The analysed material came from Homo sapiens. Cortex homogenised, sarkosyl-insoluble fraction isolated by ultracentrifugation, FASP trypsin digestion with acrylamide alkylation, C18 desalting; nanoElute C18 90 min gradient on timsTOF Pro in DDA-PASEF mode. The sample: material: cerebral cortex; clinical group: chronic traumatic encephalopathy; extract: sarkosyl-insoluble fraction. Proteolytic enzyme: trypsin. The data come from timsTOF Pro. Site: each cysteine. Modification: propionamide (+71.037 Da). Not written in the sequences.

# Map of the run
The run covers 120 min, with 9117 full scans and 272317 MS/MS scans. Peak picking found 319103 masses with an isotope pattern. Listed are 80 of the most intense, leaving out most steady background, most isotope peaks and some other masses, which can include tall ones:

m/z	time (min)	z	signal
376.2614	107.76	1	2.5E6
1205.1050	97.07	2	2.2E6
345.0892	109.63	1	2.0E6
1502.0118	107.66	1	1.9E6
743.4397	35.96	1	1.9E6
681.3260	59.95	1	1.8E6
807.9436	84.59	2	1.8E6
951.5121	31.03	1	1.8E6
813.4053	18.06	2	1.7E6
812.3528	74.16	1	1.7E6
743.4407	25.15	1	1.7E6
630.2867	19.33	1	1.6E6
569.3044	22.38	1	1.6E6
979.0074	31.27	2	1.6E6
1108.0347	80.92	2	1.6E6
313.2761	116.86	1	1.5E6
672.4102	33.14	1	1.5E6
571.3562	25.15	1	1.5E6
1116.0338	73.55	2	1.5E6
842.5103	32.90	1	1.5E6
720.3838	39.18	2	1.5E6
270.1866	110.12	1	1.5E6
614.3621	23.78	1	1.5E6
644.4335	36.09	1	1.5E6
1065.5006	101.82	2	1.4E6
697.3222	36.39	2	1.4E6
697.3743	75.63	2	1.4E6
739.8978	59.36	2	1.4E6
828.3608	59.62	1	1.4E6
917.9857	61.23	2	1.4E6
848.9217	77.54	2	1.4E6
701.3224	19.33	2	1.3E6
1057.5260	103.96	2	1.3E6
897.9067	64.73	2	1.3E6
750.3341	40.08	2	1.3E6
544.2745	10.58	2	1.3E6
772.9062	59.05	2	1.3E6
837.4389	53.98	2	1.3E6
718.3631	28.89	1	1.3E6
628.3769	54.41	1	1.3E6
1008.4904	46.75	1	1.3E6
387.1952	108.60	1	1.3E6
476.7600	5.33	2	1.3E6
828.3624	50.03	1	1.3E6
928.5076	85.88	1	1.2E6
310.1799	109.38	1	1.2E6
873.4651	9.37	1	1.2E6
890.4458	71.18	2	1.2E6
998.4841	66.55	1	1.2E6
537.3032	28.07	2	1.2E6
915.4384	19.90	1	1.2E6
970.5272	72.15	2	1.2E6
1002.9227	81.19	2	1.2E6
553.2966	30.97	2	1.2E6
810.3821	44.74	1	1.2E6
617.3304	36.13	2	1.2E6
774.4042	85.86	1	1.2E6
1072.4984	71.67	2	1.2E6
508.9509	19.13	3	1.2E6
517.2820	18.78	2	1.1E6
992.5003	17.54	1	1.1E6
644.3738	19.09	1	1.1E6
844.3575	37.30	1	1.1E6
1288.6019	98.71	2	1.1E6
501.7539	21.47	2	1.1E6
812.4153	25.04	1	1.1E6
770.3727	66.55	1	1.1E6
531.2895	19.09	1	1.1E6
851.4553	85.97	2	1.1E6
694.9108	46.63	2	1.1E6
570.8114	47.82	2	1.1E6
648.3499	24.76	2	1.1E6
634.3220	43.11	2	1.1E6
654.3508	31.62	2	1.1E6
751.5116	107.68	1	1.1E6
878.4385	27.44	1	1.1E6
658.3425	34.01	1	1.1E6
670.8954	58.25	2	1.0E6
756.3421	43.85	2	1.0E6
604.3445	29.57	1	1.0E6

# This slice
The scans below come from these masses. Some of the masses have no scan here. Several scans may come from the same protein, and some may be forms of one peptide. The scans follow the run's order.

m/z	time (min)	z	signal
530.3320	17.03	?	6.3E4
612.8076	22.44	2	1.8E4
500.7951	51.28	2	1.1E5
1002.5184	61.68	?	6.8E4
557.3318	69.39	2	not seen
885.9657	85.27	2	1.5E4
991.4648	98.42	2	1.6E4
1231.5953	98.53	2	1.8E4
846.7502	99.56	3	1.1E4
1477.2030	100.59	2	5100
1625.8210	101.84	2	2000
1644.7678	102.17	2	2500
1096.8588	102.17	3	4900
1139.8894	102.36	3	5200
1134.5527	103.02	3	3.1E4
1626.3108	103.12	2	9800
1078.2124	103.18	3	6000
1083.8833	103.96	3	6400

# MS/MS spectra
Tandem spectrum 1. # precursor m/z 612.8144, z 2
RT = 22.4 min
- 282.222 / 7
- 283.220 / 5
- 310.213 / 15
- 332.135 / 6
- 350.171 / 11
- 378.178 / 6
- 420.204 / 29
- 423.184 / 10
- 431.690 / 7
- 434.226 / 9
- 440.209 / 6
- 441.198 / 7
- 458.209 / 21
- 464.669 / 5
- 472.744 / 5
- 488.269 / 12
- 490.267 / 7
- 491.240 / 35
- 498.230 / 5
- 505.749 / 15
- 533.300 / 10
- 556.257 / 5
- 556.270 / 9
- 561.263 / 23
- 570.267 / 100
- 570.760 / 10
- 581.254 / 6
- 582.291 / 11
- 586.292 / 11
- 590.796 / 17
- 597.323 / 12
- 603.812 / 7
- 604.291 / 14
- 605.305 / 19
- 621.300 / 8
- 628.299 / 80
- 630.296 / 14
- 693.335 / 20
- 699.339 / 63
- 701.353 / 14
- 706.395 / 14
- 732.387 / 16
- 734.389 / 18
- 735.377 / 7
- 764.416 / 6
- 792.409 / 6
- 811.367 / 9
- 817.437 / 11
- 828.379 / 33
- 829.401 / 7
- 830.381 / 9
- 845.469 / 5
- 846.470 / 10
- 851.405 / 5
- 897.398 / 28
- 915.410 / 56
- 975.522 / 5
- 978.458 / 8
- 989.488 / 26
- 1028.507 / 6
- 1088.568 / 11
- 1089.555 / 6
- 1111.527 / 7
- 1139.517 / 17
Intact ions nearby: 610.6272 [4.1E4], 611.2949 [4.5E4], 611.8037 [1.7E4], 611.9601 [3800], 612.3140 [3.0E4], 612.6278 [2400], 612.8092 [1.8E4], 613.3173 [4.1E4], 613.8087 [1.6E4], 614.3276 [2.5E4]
Best hit: LT(-h2o)LSEAHAACR - strong
Protein: Hyaluronan and proteoglycan link protein 2 (HAPLN2, Q9GZV7)
Assigned peaks: 310.213 [b3] | 332.135 [y2-NH3] | 350.171 [y6++] | 420.204 [y3] | 458.209 [y8++] | 491.240 [y4] | 505.749 [y9-H2O++] | 556.270 [y10++] | 597.323 [b6] | 603.812 [parent-H2O++] | 628.299 [y5] | 699.339 [y6] | 734.389 [b7] | 828.379 [y7] | 897.398 [y8-H2O] | 915.410 [y8] | 1111.527 [y10]

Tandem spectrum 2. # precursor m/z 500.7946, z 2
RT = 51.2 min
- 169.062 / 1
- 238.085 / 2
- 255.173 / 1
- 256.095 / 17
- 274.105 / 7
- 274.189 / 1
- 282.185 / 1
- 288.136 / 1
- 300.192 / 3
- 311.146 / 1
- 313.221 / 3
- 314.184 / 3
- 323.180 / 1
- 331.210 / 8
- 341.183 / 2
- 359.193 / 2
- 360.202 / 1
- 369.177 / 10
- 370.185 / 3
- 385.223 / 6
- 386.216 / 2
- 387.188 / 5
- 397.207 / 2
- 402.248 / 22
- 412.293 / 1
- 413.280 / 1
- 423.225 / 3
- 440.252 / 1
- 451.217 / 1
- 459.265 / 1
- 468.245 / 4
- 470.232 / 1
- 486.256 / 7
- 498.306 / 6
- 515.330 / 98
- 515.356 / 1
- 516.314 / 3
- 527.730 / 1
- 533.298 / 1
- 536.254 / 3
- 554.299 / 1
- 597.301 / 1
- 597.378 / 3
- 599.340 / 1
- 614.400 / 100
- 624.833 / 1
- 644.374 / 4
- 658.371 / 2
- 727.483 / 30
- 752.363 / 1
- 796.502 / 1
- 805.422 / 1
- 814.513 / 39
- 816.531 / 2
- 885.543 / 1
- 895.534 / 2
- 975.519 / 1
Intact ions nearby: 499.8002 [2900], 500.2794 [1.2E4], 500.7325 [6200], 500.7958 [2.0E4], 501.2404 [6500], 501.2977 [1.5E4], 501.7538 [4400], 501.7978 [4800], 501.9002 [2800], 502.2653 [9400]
Best hit: DASLVIAGVR - very strong
Protein: Hyaluronan and proteoglycan link protein 2 (HAPLN2, Q9GZV7)
Assigned peaks: 169.062 [b2-H2O] | 256.095 [b3-H2O] | 274.105 [b3] | 274.189 [y2] | 300.192 [int. SLV] | 314.184 [y3-NH3] | 331.210 [y3] | 359.193 [a4] | 369.177 [b4-H2O] | 385.223 [y4-NH3] | 387.188 [b4] | 402.248 [y4] | 413.280 [int. SLVI] | 468.245 [b5-H2O] | 486.256 [b5] | 498.306 [y5-NH3] | 515.330 [y5] | 597.378 [y6-NH3] | 599.340 [b6] | 614.400 [y6] | 727.483 [y7] | 796.502 [y8-H2O] | 814.513 [y8] | 885.543 [y9]

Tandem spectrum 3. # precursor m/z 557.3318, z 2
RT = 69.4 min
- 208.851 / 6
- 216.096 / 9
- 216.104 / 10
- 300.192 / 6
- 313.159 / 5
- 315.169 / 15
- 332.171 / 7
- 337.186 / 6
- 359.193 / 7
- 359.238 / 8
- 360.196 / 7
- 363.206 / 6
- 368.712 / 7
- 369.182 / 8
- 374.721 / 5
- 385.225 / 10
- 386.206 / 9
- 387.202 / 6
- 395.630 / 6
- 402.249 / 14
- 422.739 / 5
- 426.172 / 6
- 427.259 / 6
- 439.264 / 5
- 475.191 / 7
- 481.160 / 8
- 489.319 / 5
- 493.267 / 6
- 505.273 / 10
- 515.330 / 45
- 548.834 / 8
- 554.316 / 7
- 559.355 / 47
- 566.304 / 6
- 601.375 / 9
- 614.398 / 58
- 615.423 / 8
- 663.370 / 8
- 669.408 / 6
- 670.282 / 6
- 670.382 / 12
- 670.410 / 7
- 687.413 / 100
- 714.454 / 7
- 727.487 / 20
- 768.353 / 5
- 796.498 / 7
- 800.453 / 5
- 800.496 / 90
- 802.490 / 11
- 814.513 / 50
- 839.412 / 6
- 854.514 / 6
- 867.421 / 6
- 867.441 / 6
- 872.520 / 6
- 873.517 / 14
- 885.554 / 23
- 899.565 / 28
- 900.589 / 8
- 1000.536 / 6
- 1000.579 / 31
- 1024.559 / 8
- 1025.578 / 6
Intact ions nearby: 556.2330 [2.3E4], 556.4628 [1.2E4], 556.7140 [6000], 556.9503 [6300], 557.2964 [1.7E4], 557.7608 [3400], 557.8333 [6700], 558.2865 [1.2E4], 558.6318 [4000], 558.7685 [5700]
Against scan 2, the neutral mass is about 113.07 Da heavier. Shared peaks include that scan's y4, y5, y6, y7, y8 and y9.
Best hit: LDASLVIAGVR - very strong
Protein: Hyaluronan and proteoglycan link protein 2 (HAPLN2, Q9GZV7)
Assigned peaks: 300.192 [int. SLV] | 369.182 [b4-H2O] | 402.249 [y4] | 515.330 [y5] | 614.398 [y6] | 727.487 [y7] | 796.498 [y8-H2O] | 814.513 [y8] | 885.554 [y9] | 1000.579 [y10]
Likely also present: TNVIQSLLAR [z=2] - 216.096 [b2] | 315.169 [b3] | 359.238 [y3] | 559.355 [y5] | 687.413 [y6] | 800.496 [y7] | 899.565 [y8]

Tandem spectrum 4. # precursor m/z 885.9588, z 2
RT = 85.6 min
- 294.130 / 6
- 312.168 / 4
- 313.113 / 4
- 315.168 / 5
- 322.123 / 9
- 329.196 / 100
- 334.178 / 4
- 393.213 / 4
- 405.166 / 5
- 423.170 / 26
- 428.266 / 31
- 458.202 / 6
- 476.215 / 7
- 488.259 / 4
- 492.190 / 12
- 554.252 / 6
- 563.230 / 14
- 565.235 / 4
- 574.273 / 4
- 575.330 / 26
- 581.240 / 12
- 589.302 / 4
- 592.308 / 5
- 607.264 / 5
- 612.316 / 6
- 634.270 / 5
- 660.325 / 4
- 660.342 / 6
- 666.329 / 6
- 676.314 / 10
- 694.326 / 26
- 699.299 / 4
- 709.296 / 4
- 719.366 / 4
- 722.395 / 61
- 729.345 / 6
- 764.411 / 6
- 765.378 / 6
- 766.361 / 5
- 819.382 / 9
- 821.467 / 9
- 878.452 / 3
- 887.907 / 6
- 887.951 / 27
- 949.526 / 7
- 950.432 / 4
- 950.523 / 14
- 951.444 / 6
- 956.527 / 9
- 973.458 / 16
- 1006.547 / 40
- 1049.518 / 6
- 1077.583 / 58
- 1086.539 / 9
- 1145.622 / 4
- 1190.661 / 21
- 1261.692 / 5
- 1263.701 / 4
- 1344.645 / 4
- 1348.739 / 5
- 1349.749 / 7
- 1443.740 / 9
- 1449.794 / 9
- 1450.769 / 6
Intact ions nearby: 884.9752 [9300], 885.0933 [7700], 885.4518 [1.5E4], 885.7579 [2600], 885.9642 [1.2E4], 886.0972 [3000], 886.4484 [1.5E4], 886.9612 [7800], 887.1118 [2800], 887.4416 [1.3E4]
Best hit: CFTSALAGQVFFVPGR - very strong
Protein: Hyaluronan and proteoglycan link protein 2 (HAPLN2, Q9GZV7)
Assigned peaks: 294.130 [a2] | 312.168 [y3-NH3] | 322.123 [b2] | 329.196 [y3] | 405.166 [b3-H2O] | 423.170 [b3] | 428.266 [y4] | 492.190 [b4-H2O] | 563.230 [b5-H2O] | 575.330 [y5] | 581.240 [b5] | 666.329 [a6] | 676.314 [b6-H2O] | 694.326 [b6] | 722.395 [y6] | 821.467 [y7] | 949.526 [y8] | 950.432 [b9] | 1006.547 [y9] | 1049.518 [b10] | 1077.583 [y10] | 1190.661 [y11] | 1261.692 [y12] | 1348.739 [y13] | 1349.749 [y13 isotope] | 1449.794 [y14]

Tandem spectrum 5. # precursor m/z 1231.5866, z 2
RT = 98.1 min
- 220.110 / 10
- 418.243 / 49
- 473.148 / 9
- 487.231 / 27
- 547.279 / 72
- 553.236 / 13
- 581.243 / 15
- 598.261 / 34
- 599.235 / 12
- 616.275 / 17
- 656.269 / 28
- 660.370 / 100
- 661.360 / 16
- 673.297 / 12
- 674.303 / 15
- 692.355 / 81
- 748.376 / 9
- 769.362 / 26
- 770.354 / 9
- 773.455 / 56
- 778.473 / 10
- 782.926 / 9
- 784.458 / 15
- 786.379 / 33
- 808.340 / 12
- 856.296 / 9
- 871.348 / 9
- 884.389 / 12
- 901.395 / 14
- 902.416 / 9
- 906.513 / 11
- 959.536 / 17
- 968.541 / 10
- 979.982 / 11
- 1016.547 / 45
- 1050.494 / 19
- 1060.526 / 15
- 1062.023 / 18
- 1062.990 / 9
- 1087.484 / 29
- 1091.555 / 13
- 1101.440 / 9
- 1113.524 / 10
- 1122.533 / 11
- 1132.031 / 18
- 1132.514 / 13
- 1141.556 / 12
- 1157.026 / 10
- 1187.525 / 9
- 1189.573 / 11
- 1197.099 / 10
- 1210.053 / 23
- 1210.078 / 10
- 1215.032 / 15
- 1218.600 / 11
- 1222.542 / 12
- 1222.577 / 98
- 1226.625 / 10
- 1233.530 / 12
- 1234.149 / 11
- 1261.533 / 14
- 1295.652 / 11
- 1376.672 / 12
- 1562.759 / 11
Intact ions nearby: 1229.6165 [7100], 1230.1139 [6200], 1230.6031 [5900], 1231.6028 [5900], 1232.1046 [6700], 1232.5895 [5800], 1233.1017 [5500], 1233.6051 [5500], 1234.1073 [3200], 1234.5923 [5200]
Best hit: QAWTEGLDWCNAGWLLEGSVR - very strong
Protein: Hyaluronan and proteoglycan link protein 2 (HAPLN2, Q9GZV7)
Assigned peaks: 418.243 [y4] | 487.231 [b4] | 547.279 [y5] | 598.261 [b5-H2O] | 616.275 [b5] | 656.269 [b6-NH3] | 660.370 [y6] | 673.297 [b6] | 769.362 [b7-NH3] | 773.455 [y7] | 786.379 [b7] | 884.389 [b8-NH3] | 901.395 [b8] | 959.536 [y8] | 1016.547 [y9] | 1087.484 [b9] | 1132.031 [y19++] | 1222.577 [parent-H2O++] | 1261.533 [b10]

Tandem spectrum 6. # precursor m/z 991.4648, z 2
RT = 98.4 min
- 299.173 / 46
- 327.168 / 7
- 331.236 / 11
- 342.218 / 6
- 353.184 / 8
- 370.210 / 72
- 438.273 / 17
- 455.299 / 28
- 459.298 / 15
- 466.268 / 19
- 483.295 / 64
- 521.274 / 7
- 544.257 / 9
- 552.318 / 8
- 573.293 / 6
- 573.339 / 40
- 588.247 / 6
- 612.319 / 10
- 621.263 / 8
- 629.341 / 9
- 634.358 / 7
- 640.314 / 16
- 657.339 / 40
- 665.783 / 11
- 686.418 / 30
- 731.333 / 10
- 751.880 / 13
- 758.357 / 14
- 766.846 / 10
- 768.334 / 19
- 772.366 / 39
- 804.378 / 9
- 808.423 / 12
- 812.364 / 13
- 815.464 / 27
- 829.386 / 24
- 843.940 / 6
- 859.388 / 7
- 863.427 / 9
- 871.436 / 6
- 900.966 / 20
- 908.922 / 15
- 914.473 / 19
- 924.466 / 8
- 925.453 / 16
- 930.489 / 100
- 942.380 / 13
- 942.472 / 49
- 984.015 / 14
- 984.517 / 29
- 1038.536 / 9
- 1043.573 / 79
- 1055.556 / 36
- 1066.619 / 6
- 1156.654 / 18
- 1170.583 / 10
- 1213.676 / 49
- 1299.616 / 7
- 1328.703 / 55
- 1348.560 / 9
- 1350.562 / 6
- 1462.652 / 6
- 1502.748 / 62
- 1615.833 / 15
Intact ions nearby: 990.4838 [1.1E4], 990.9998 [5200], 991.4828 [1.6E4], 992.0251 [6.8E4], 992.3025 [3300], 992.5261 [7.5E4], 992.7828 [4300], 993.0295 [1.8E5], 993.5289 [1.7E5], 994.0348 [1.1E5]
Best hit: DRYDAFCFTSALAGQVF - strong
Protein: Hyaluronan and proteoglycan link protein 2 (HAPLN2, Q9GZV7)
Assigned peaks: 521.274 [y5] | 621.263 [b5] | 634.358 [y6] | 665.783 [b11-H2O++] | 731.333 [b12++] | 766.846 [b13++] | 768.334 [b6] | 859.388 [b15++] | 908.922 [b16++] | 942.380 [b7] | 1348.560 [b11]

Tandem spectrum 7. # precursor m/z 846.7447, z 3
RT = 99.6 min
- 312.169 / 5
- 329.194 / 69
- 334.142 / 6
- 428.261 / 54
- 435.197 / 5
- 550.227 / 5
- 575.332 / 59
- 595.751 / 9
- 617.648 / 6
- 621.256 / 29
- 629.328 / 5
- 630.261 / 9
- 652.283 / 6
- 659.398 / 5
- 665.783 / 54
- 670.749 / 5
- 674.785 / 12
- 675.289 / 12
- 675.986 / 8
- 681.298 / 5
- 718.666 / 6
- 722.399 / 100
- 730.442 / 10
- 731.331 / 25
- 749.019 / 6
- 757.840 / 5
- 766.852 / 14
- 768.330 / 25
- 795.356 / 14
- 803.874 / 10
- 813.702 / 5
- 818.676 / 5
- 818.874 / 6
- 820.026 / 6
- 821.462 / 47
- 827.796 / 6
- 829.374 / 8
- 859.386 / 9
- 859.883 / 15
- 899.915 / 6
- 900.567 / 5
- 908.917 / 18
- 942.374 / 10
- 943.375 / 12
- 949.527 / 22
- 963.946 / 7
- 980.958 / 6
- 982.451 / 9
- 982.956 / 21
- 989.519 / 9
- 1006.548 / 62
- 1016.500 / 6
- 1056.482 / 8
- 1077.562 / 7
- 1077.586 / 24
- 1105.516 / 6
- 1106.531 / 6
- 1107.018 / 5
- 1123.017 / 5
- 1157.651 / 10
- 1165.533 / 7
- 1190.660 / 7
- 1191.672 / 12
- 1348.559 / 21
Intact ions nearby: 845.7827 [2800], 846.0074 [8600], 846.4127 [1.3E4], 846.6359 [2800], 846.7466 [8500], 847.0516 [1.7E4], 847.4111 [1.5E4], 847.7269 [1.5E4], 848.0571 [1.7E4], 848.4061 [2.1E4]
Against scan 6, the neutral mass is about 556.30 Da heavier. Shared peaks include scan 6's b5, b6, b7, b11, b12++, b13++, b15++ and b16++. Moved by the same mass: that scan's y5 to 1077.586 (y10 here), y6 to 1190.660 (y11 here).
Best hit: DRYDAFCFTSALAGQVFFVPGR - very strong
Protein: Hyaluronan and proteoglycan link protein 2 (HAPLN2, Q9GZV7)
Assigned peaks: 312.169 [y3-NH3] | 329.194 [y3] | 334.142 [int. DAF] | 428.261 [y4] | 435.197 [b3] | 550.227 [b4] | 575.332 [y5] | 595.751 [b9++] | 621.256 [b5] | 630.261 [b10-H2O++] | 665.783 [b11-H2O++] | 674.785 [b11++] | 675.289 [b11++ isotope] | 722.399 [y6] | 731.331 [b12++] | 757.840 [b13-H2O++] | 766.852 [b13++] | 768.330 [b6] | 795.356 [b14++] | 821.462 [y7] | 859.386 [b15++] | 859.883 [b15++ isotope] | 899.915 [b16-H2O++] | 908.917 [b16++] | 942.374 [b7] | 943.375 [b7 isotope] | 949.527 [y8] | 982.451 [b17++] | 982.956 [b17++ isotope] | 989.519 [y9-NH3] | 1006.548 [y9] | 1077.586 [y10] | 1105.516 [b19++] | 1190.660 [y11] | 1348.559 [b11]

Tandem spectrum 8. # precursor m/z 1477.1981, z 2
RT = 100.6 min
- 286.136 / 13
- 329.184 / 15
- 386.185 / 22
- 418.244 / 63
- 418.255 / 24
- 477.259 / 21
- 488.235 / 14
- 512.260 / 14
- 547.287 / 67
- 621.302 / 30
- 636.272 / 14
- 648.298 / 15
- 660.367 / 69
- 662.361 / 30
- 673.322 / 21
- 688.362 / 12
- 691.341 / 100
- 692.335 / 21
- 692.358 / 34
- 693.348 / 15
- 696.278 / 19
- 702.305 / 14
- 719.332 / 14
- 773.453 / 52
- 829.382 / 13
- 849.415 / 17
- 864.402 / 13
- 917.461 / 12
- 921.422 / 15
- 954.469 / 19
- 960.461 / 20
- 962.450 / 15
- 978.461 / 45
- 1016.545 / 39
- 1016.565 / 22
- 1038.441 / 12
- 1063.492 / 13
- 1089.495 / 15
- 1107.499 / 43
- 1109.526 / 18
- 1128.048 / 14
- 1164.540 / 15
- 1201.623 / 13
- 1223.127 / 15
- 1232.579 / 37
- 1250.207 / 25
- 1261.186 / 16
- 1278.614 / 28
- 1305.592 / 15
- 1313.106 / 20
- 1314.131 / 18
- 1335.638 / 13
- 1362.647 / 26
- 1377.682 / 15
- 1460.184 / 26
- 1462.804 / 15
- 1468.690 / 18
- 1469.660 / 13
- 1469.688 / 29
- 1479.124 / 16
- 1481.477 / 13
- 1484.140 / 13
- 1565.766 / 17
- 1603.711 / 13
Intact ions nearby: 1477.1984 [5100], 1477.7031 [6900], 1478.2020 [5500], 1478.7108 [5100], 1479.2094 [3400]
Against scan 5, this peptide measures about 491.22 Da heavier. The peaks in common include that scan's y4, y5, y6, y7 and y9. Moved by the same mass: scan 5's b4 to 978.461 (b8 here), b5 to 1107.499 (b9 here), b6 to 1164.540 (b10 here).
Best hit: SQLYQAWTEGLDWCNAGWLLEGSVR - strong
Protein: Hyaluronan and proteoglycan link protein 2 (HAPLN2, Q9GZV7)
Assigned peaks: 329.184 [b3] | 386.185 [int. QAW] | 418.244 [y4] | 547.287 [y5] | 660.367 [y6] | 673.322 [b6-H2O] | 691.341 [b6] | 773.453 [y7] | 960.461 [b8-H2O] | 978.461 [b8] | 1016.545 [y9] | 1089.495 [b9-H2O] | 1107.499 [b9] | 1164.540 [b10] | 1201.623 [y11] | 1313.106 [y22++] | 1468.690 [parent-NH3++]

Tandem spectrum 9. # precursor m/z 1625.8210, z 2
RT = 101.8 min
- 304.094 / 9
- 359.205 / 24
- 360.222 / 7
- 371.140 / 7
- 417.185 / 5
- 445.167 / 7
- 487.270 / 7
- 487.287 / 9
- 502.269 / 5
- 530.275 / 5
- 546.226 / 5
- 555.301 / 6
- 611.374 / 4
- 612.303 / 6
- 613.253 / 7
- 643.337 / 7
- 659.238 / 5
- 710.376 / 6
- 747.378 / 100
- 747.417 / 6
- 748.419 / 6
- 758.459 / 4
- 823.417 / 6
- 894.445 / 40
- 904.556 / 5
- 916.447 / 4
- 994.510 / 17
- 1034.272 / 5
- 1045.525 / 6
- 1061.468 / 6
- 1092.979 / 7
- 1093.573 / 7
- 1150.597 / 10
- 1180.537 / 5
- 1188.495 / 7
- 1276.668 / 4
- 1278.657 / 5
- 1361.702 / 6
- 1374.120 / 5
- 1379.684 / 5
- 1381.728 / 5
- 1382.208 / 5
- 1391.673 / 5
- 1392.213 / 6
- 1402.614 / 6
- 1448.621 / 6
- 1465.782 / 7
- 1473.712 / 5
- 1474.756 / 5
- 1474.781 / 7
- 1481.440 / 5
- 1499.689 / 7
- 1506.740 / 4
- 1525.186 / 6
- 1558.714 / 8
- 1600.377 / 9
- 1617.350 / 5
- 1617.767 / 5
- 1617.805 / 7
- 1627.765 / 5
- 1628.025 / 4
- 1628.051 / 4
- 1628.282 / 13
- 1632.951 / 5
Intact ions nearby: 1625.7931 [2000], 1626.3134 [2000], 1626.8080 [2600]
Best hit: CELIN(deam)GIEDESVALTLSLEGVVFPYQPSR - very weak
Protein: Hyaluronan and proteoglycan link protein 2 (HAPLN2, Q9GZV7), if the peptide is right
Assigned peaks: 304.094 [b2] | 359.205 [y3] | 417.185 [b3] | 487.270 [y4] | 747.378 [y6] | 894.445 [y7] | 1188.495 [b10] | 1278.657 [y11] | 1465.782 [y27-NH3++] | 1558.714 [b14]

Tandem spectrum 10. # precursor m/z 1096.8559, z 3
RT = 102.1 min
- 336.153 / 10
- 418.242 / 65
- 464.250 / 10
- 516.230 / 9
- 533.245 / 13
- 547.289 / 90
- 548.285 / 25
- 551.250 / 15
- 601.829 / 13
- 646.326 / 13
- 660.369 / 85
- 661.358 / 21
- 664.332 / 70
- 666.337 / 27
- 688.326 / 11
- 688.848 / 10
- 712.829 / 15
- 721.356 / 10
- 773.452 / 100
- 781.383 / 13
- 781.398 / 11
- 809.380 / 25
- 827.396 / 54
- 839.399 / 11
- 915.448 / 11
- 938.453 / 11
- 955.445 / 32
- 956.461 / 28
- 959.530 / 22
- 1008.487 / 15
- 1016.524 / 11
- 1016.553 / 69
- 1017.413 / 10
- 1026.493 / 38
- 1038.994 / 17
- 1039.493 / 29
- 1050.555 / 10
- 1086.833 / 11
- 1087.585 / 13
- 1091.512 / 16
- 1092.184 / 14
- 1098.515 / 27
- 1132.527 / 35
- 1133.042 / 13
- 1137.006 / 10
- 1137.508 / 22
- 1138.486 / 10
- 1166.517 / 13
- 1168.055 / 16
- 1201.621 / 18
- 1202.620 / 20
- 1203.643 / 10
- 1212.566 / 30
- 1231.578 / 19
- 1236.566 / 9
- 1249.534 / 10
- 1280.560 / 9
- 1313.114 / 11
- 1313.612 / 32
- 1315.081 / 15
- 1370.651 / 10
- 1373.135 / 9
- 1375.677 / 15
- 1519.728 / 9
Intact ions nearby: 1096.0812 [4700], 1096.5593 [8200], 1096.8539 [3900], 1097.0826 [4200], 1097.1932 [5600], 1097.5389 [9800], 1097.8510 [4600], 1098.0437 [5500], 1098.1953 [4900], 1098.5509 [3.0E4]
Against scan 8, the neutral mass is about 335.16 Da heavier. Recurring here: scan 8's y4, y5, y6, y7, y9, y11 and y22++. Shifted by that mass: scan 8's b6 to 1026.493 (b9 here), b8 to 1313.612 (b11 here).
Best hit: ATYSQLYQAWTEGLDWCNAGWLLEGSVR - very strong
Protein: Hyaluronan and proteoglycan link protein 2 (HAPLN2, Q9GZV7)
Assigned peaks: 336.153 [b3] | 418.242 [y4] | 533.245 [b5-H2O] | 547.289 [y5] | 551.250 [b5] | 646.326 [b6-H2O] | 660.369 [y6] | 664.332 [b6] | 773.452 [y7] | 781.383 [y13++] | 809.380 [b7-H2O] | 827.396 [b7] | 915.448 [y16-NH3++] | 955.445 [b8] | 959.530 [y8] | 1008.487 [b9-H2O] | 1016.553 [y9] | 1026.493 [b9] | 1038.994 [y18++] | 1039.493 [y26+++] | 1087.585 [y10] | 1201.621 [y11] | 1202.620 [y11 isotope] | 1212.566 [b10] | 1231.578 [y21++] | 1313.114 [y22++] | 1313.612 [b11] | 1375.677 [y12]

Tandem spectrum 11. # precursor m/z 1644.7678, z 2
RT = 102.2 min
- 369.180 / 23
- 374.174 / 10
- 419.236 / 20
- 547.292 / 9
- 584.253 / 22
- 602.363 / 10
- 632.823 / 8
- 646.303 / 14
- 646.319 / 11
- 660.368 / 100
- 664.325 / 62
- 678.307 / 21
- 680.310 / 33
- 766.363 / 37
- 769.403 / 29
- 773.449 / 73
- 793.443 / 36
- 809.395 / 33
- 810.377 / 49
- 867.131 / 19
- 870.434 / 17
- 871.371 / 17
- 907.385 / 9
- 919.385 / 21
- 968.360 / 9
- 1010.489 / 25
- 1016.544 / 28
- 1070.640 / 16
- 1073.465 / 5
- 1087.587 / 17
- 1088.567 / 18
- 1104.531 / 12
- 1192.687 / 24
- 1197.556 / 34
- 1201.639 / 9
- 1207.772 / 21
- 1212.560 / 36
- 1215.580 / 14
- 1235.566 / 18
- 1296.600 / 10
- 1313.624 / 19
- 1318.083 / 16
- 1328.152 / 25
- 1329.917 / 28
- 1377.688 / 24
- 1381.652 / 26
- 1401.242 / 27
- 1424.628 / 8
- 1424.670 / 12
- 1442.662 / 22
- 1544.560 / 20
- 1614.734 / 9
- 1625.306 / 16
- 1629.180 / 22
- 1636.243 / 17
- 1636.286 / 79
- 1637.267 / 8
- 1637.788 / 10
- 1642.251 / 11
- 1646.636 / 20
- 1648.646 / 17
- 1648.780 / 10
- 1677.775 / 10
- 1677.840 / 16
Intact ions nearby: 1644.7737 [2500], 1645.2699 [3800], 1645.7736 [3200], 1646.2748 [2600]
The same neutral mass as scan 10, at another charge and at about the same time. Recurring here: that scan's b10, b11, y5, y6, y7, y9, y10 and y11.
Best hit: ATYSQLYQAWTEGLDWCNAGWLLEGSVR - strong
Protein: Hyaluronan and proteoglycan link protein 2 (HAPLN2, Q9GZV7)
Assigned peaks: 547.292 [y5] | 646.319 [b6-H2O] | 660.368 [y6] | 664.325 [b6] | 773.449 [y7] | 809.395 [b7-H2O] | 810.377 [b7-NH3] | 1016.544 [y9] | 1087.587 [y10] | 1201.639 [y11] | 1212.560 [b10] | 1296.600 [b11-NH3] | 1313.624 [b11] | 1424.628 [b12-H2O] | 1424.670 [y24-H2O++] | 1442.662 [b12] | 1636.243 [parent-NH3++]

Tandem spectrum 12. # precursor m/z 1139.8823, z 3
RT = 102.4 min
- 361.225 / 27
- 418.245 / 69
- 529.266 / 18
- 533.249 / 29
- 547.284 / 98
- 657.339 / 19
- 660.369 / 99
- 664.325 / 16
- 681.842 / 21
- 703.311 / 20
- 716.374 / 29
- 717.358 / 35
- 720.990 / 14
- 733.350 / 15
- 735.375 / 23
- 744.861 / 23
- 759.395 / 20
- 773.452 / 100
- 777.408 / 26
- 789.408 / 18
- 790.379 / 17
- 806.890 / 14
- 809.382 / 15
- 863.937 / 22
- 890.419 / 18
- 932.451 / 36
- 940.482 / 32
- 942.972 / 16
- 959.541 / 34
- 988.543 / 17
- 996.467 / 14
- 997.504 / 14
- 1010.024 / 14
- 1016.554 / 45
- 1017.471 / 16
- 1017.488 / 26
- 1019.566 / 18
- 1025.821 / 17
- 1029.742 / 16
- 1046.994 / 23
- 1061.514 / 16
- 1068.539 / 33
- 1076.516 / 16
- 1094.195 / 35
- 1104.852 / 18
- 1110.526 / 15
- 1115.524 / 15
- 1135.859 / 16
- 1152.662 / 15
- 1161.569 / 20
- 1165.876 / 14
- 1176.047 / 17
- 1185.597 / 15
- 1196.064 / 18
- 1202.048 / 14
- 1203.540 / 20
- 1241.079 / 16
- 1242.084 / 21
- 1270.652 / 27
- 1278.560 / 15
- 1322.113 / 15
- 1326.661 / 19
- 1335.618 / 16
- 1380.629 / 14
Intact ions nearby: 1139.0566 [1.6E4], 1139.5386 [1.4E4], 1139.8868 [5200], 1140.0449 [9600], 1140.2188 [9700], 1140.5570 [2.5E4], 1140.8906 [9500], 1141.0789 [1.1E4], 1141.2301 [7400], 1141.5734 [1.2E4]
Best hit: LATYSQLYQAWTEGLDW(ox)CNAGWLLEGSVR - very weak
Protein: Hyaluronan and proteoglycan link protein 2 (HAPLN2, Q9GZV7), if the peptide is right
Assigned peaks: 361.225 [y3] | 418.245 [y4] | 529.266 [y5-H2O] | 547.284 [y5] | 660.369 [y6] | 664.325 [b6] | 759.395 [b7-H2O] | 773.452 [y7] | 777.408 [b7] | 940.482 [b8] | 959.541 [y8] | 996.467 [y17++] | 1016.554 [y9] | 1046.994 [y18++] | 1068.539 [b9]

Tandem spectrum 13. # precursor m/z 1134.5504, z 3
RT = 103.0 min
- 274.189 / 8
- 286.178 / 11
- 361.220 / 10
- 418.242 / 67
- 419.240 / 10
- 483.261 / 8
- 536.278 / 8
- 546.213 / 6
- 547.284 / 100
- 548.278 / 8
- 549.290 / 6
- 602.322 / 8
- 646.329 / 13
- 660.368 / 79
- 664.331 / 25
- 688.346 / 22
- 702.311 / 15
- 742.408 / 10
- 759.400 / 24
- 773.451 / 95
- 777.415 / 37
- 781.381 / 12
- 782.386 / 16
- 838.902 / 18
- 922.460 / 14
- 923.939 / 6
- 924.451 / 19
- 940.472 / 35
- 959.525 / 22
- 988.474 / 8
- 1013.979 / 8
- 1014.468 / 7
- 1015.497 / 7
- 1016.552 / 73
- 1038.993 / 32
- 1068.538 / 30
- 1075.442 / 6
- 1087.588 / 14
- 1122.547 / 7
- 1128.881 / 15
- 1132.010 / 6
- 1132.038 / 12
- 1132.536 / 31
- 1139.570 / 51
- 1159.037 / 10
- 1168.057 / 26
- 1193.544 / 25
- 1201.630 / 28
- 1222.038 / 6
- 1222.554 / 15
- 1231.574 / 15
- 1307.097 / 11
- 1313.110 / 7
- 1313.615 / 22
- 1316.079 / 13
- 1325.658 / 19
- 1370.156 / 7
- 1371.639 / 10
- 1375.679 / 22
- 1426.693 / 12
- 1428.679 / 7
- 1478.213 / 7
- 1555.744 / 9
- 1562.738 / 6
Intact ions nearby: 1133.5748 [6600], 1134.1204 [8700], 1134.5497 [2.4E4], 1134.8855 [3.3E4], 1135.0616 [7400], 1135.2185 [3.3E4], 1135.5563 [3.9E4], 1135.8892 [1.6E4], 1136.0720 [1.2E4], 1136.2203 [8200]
Compared with scan 10, the neutral mass is about 113.08 Da heavier. Shared peaks include scan 10's y9, y10, y11, y12, y13++, y18++, y21++ and y22++. Moved by the same mass: scan 10's b5 to 664.331 (b6 here), b6 to 777.415 (b7 here), b7 to 940.472 (b8 here), b8 to 1068.538 (b9 here), b9 to 1139.570 (b10 here).
Best hit: LATYSQLYQAWTEGLDWCNAGWLLEGSVR - very strong
Protein: Hyaluronan and proteoglycan link protein 2 (HAPLN2, Q9GZV7)
Assigned peaks: 274.189 [y2] | 286.178 [b3] | 361.220 [y3] | 418.242 [y4] | 536.278 [b5] | 546.213 [int. WCNA] | 547.284 [y5] | 646.329 [b6-H2O] | 660.368 [y6] | 664.331 [b6] | 688.346 [y12++] | 759.400 [b7-H2O] | 773.451 [y7] | 777.415 [b7] | 781.381 [y13++] | 838.902 [y14++] | 922.460 [b8-H2O] | 923.939 [y16++] | 940.472 [b8] | 959.525 [y8] | 988.474 [y17++] | 1016.552 [y9] | 1038.993 [y18++] | 1068.538 [b9] | 1087.588 [y10] | 1122.547 [b10-NH3] | 1128.881 [parent-NH3+++] | 1132.038 [y19++] | 1132.536 [y19++ isotope] | 1139.570 [b10] | 1159.037 [y20-NH3++] | 1201.630 [y11] | 1231.574 [y21++] | 1313.110 [y22++] | 1313.615 [y22++ isotope] | 1325.658 [b11] | 1375.679 [y12] | 1426.693 [b12] | 1555.744 [b13]

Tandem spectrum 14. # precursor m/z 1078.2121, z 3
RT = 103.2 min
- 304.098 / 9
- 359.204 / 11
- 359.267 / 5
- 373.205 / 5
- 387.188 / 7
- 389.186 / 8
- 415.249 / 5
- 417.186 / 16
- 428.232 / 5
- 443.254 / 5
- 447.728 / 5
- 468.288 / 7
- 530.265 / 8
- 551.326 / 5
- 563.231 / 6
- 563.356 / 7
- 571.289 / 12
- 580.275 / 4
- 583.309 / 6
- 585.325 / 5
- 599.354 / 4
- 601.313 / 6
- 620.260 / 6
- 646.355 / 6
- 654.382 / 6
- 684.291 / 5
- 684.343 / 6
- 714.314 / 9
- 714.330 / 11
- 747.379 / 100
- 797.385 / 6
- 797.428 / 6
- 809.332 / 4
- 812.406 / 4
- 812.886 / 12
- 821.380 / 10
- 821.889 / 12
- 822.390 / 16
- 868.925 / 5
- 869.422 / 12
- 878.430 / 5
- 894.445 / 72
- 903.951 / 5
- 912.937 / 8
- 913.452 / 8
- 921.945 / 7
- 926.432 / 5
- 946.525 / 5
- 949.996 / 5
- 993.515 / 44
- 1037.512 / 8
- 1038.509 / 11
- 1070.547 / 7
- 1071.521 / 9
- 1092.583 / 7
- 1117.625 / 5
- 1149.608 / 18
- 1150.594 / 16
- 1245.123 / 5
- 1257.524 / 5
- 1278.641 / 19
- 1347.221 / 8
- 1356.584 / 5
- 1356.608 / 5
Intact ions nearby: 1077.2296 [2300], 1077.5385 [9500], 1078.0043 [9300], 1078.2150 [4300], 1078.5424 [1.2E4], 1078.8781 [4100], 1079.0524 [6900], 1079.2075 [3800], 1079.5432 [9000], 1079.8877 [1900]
Best hit: CELIN(-nh3)GIEDESVALTLSLEGVVFPYQPSR - moderate
Protein: Hyaluronan and proteoglycan link protein 2 (HAPLN2, Q9GZV7), if the peptide is right
Assigned peaks: 304.098 [b2] | 359.204 [y3] | 387.188 [int. ESVA] | 389.186 [a3] | 417.186 [b3] | 443.254 [int. LSLE] | 447.728 [y7++] | 530.265 [b4] | 684.291 [b6] | 747.379 [y6] | 797.385 [b7] | 894.445 [y7] | 926.432 [b8] | 993.515 [y8] | 1092.583 [y9] | 1149.608 [y10] | 1257.524 [b11] | 1278.641 [y11] | 1356.608 [b12]

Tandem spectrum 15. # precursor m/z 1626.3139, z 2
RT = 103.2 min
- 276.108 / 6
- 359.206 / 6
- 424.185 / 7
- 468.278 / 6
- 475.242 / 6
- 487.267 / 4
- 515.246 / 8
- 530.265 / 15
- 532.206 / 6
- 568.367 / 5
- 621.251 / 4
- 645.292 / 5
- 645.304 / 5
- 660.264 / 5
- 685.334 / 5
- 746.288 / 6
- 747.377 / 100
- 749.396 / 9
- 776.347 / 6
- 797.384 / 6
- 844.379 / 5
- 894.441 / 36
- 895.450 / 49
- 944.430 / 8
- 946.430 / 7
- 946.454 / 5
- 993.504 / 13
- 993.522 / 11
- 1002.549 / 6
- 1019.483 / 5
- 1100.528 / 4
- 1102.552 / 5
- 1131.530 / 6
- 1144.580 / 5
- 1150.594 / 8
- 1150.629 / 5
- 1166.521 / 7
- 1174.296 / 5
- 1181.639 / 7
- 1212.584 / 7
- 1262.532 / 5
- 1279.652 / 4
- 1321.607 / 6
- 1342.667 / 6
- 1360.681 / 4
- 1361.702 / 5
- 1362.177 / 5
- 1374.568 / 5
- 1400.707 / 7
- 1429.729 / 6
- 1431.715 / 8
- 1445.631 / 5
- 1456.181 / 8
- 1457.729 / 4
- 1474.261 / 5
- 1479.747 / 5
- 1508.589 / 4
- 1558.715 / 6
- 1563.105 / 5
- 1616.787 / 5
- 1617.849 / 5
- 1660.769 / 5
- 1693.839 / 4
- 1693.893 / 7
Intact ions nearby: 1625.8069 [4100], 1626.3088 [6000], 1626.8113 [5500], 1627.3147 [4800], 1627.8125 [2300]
Best hit: CELIN(deam)GIEDESVALTLSLEGVVFPYQPSR via the M+1 peak - strong
Protein: Hyaluronan and proteoglycan link protein 2 (HAPLN2, Q9GZV7)
Assigned peaks: 359.206 [y3] | 487.267 [y4] | 530.265 [b4] | 645.292 [b5] | 747.377 [y6] | 797.384 [b7-H2O] | 894.441 [y7] | 895.450 [y7 isotope] | 944.430 [b8] | 993.522 [y8] | 1445.631 [b13] | 1474.261 [y27++] | 1558.715 [b14] | 1616.787 [parent-H2O++]

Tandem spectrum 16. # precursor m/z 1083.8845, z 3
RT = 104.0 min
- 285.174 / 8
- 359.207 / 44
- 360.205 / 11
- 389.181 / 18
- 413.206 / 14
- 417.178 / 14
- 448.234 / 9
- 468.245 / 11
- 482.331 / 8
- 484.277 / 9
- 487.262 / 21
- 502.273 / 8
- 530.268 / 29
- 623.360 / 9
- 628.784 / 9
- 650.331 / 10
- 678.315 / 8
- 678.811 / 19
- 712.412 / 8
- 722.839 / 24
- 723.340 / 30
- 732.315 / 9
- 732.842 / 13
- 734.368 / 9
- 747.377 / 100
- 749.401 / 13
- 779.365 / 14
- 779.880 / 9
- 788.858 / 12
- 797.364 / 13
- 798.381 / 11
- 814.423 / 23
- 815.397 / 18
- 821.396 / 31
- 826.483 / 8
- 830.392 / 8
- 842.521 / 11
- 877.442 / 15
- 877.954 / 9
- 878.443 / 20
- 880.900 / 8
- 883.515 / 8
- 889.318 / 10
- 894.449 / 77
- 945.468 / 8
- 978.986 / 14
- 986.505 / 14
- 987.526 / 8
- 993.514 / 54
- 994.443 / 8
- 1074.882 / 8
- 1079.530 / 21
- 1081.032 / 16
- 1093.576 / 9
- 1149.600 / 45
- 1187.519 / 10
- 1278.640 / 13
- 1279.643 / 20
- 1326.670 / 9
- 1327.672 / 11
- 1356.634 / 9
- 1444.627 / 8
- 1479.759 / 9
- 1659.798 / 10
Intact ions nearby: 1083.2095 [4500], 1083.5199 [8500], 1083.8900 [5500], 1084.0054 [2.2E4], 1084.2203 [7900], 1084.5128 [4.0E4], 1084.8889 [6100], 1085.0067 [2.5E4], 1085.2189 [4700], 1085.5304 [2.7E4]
Best hit: CELINGIEDESVALTLSLEGVVFPYQPSR - strong
Protein: Hyaluronan and proteoglycan link protein 2 (HAPLN2, Q9GZV7)
Assigned peaks: 359.207 [y3] | 389.181 [a3] | 417.178 [b3] | 487.262 [y4] | 502.273 [a4] | 530.268 [b4] | 650.331 [y5] | 747.377 [y6] | 814.423 [b7] | 894.449 [y7] | 993.514 [y8] | 1149.600 [y10] | 1187.519 [b10] | 1278.640 [y11]

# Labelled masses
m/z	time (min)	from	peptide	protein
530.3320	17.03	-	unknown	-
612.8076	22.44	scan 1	LT(-h2o)LSEAHAACR	HAPLN2
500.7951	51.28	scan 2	DASLVIAGVR	HAPLN2
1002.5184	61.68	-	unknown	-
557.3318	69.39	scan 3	LDASLVIAGVR	HAPLN2
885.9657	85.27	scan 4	CFTSALAGQVFFVPGR	HAPLN2
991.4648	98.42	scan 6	DRYDAFCFTSALAGQVF	HAPLN2
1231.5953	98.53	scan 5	QAWTEGLDWCNAGWLLEGSVR	HAPLN2
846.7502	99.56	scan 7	DRYDAFCFTSALAGQVFFVPGR	HAPLN2
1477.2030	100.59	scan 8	SQLYQAWTEGLDWCNAGWLLEGSVR	HAPLN2
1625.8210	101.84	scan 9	CELIN(deam)GIEDESVALTLSLEGVVFPYQPSR (only a guess)	HAPLN2, if the peptide is right
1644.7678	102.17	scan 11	ATYSQLYQAWTEGLDWCNAGWLLEGSVR	HAPLN2
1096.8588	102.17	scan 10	ATYSQLYQAWTEGLDWCNAGWLLEGSVR	HAPLN2
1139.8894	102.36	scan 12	LATYSQLYQAWTEGLDW(ox)CNAGWLLEGSVR (only a guess)	HAPLN2, if the peptide is right
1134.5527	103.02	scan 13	LATYSQLYQAWTEGLDWCNAGWLLEGSVR	HAPLN2
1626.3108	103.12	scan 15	CELIN(deam)GIEDESVALTLSLEGVVFPYQPSR via the M+1 peak	HAPLN2
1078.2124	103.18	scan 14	CELIN(-nh3)GIEDESVALTLSLEGVVFPYQPSR (uncertain)	HAPLN2, if the peptide is right
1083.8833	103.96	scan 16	CELINGIEDESVALTLSLEGVVFPYQPSR	HAPLN2

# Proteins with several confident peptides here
- Scans 1, 2, 3, 4, 5, 6, 7, 8, 10, 11, 13, 15 and 16: 11 peptides of Hyaluronan and proteoglycan link protein 2 (HAPLN2, Q9GZV7). These scans cover residues 109-119, 128-156, 177-205 and 234-266 of its 340 residues. Scans 9, 12 and 14 may belong here too.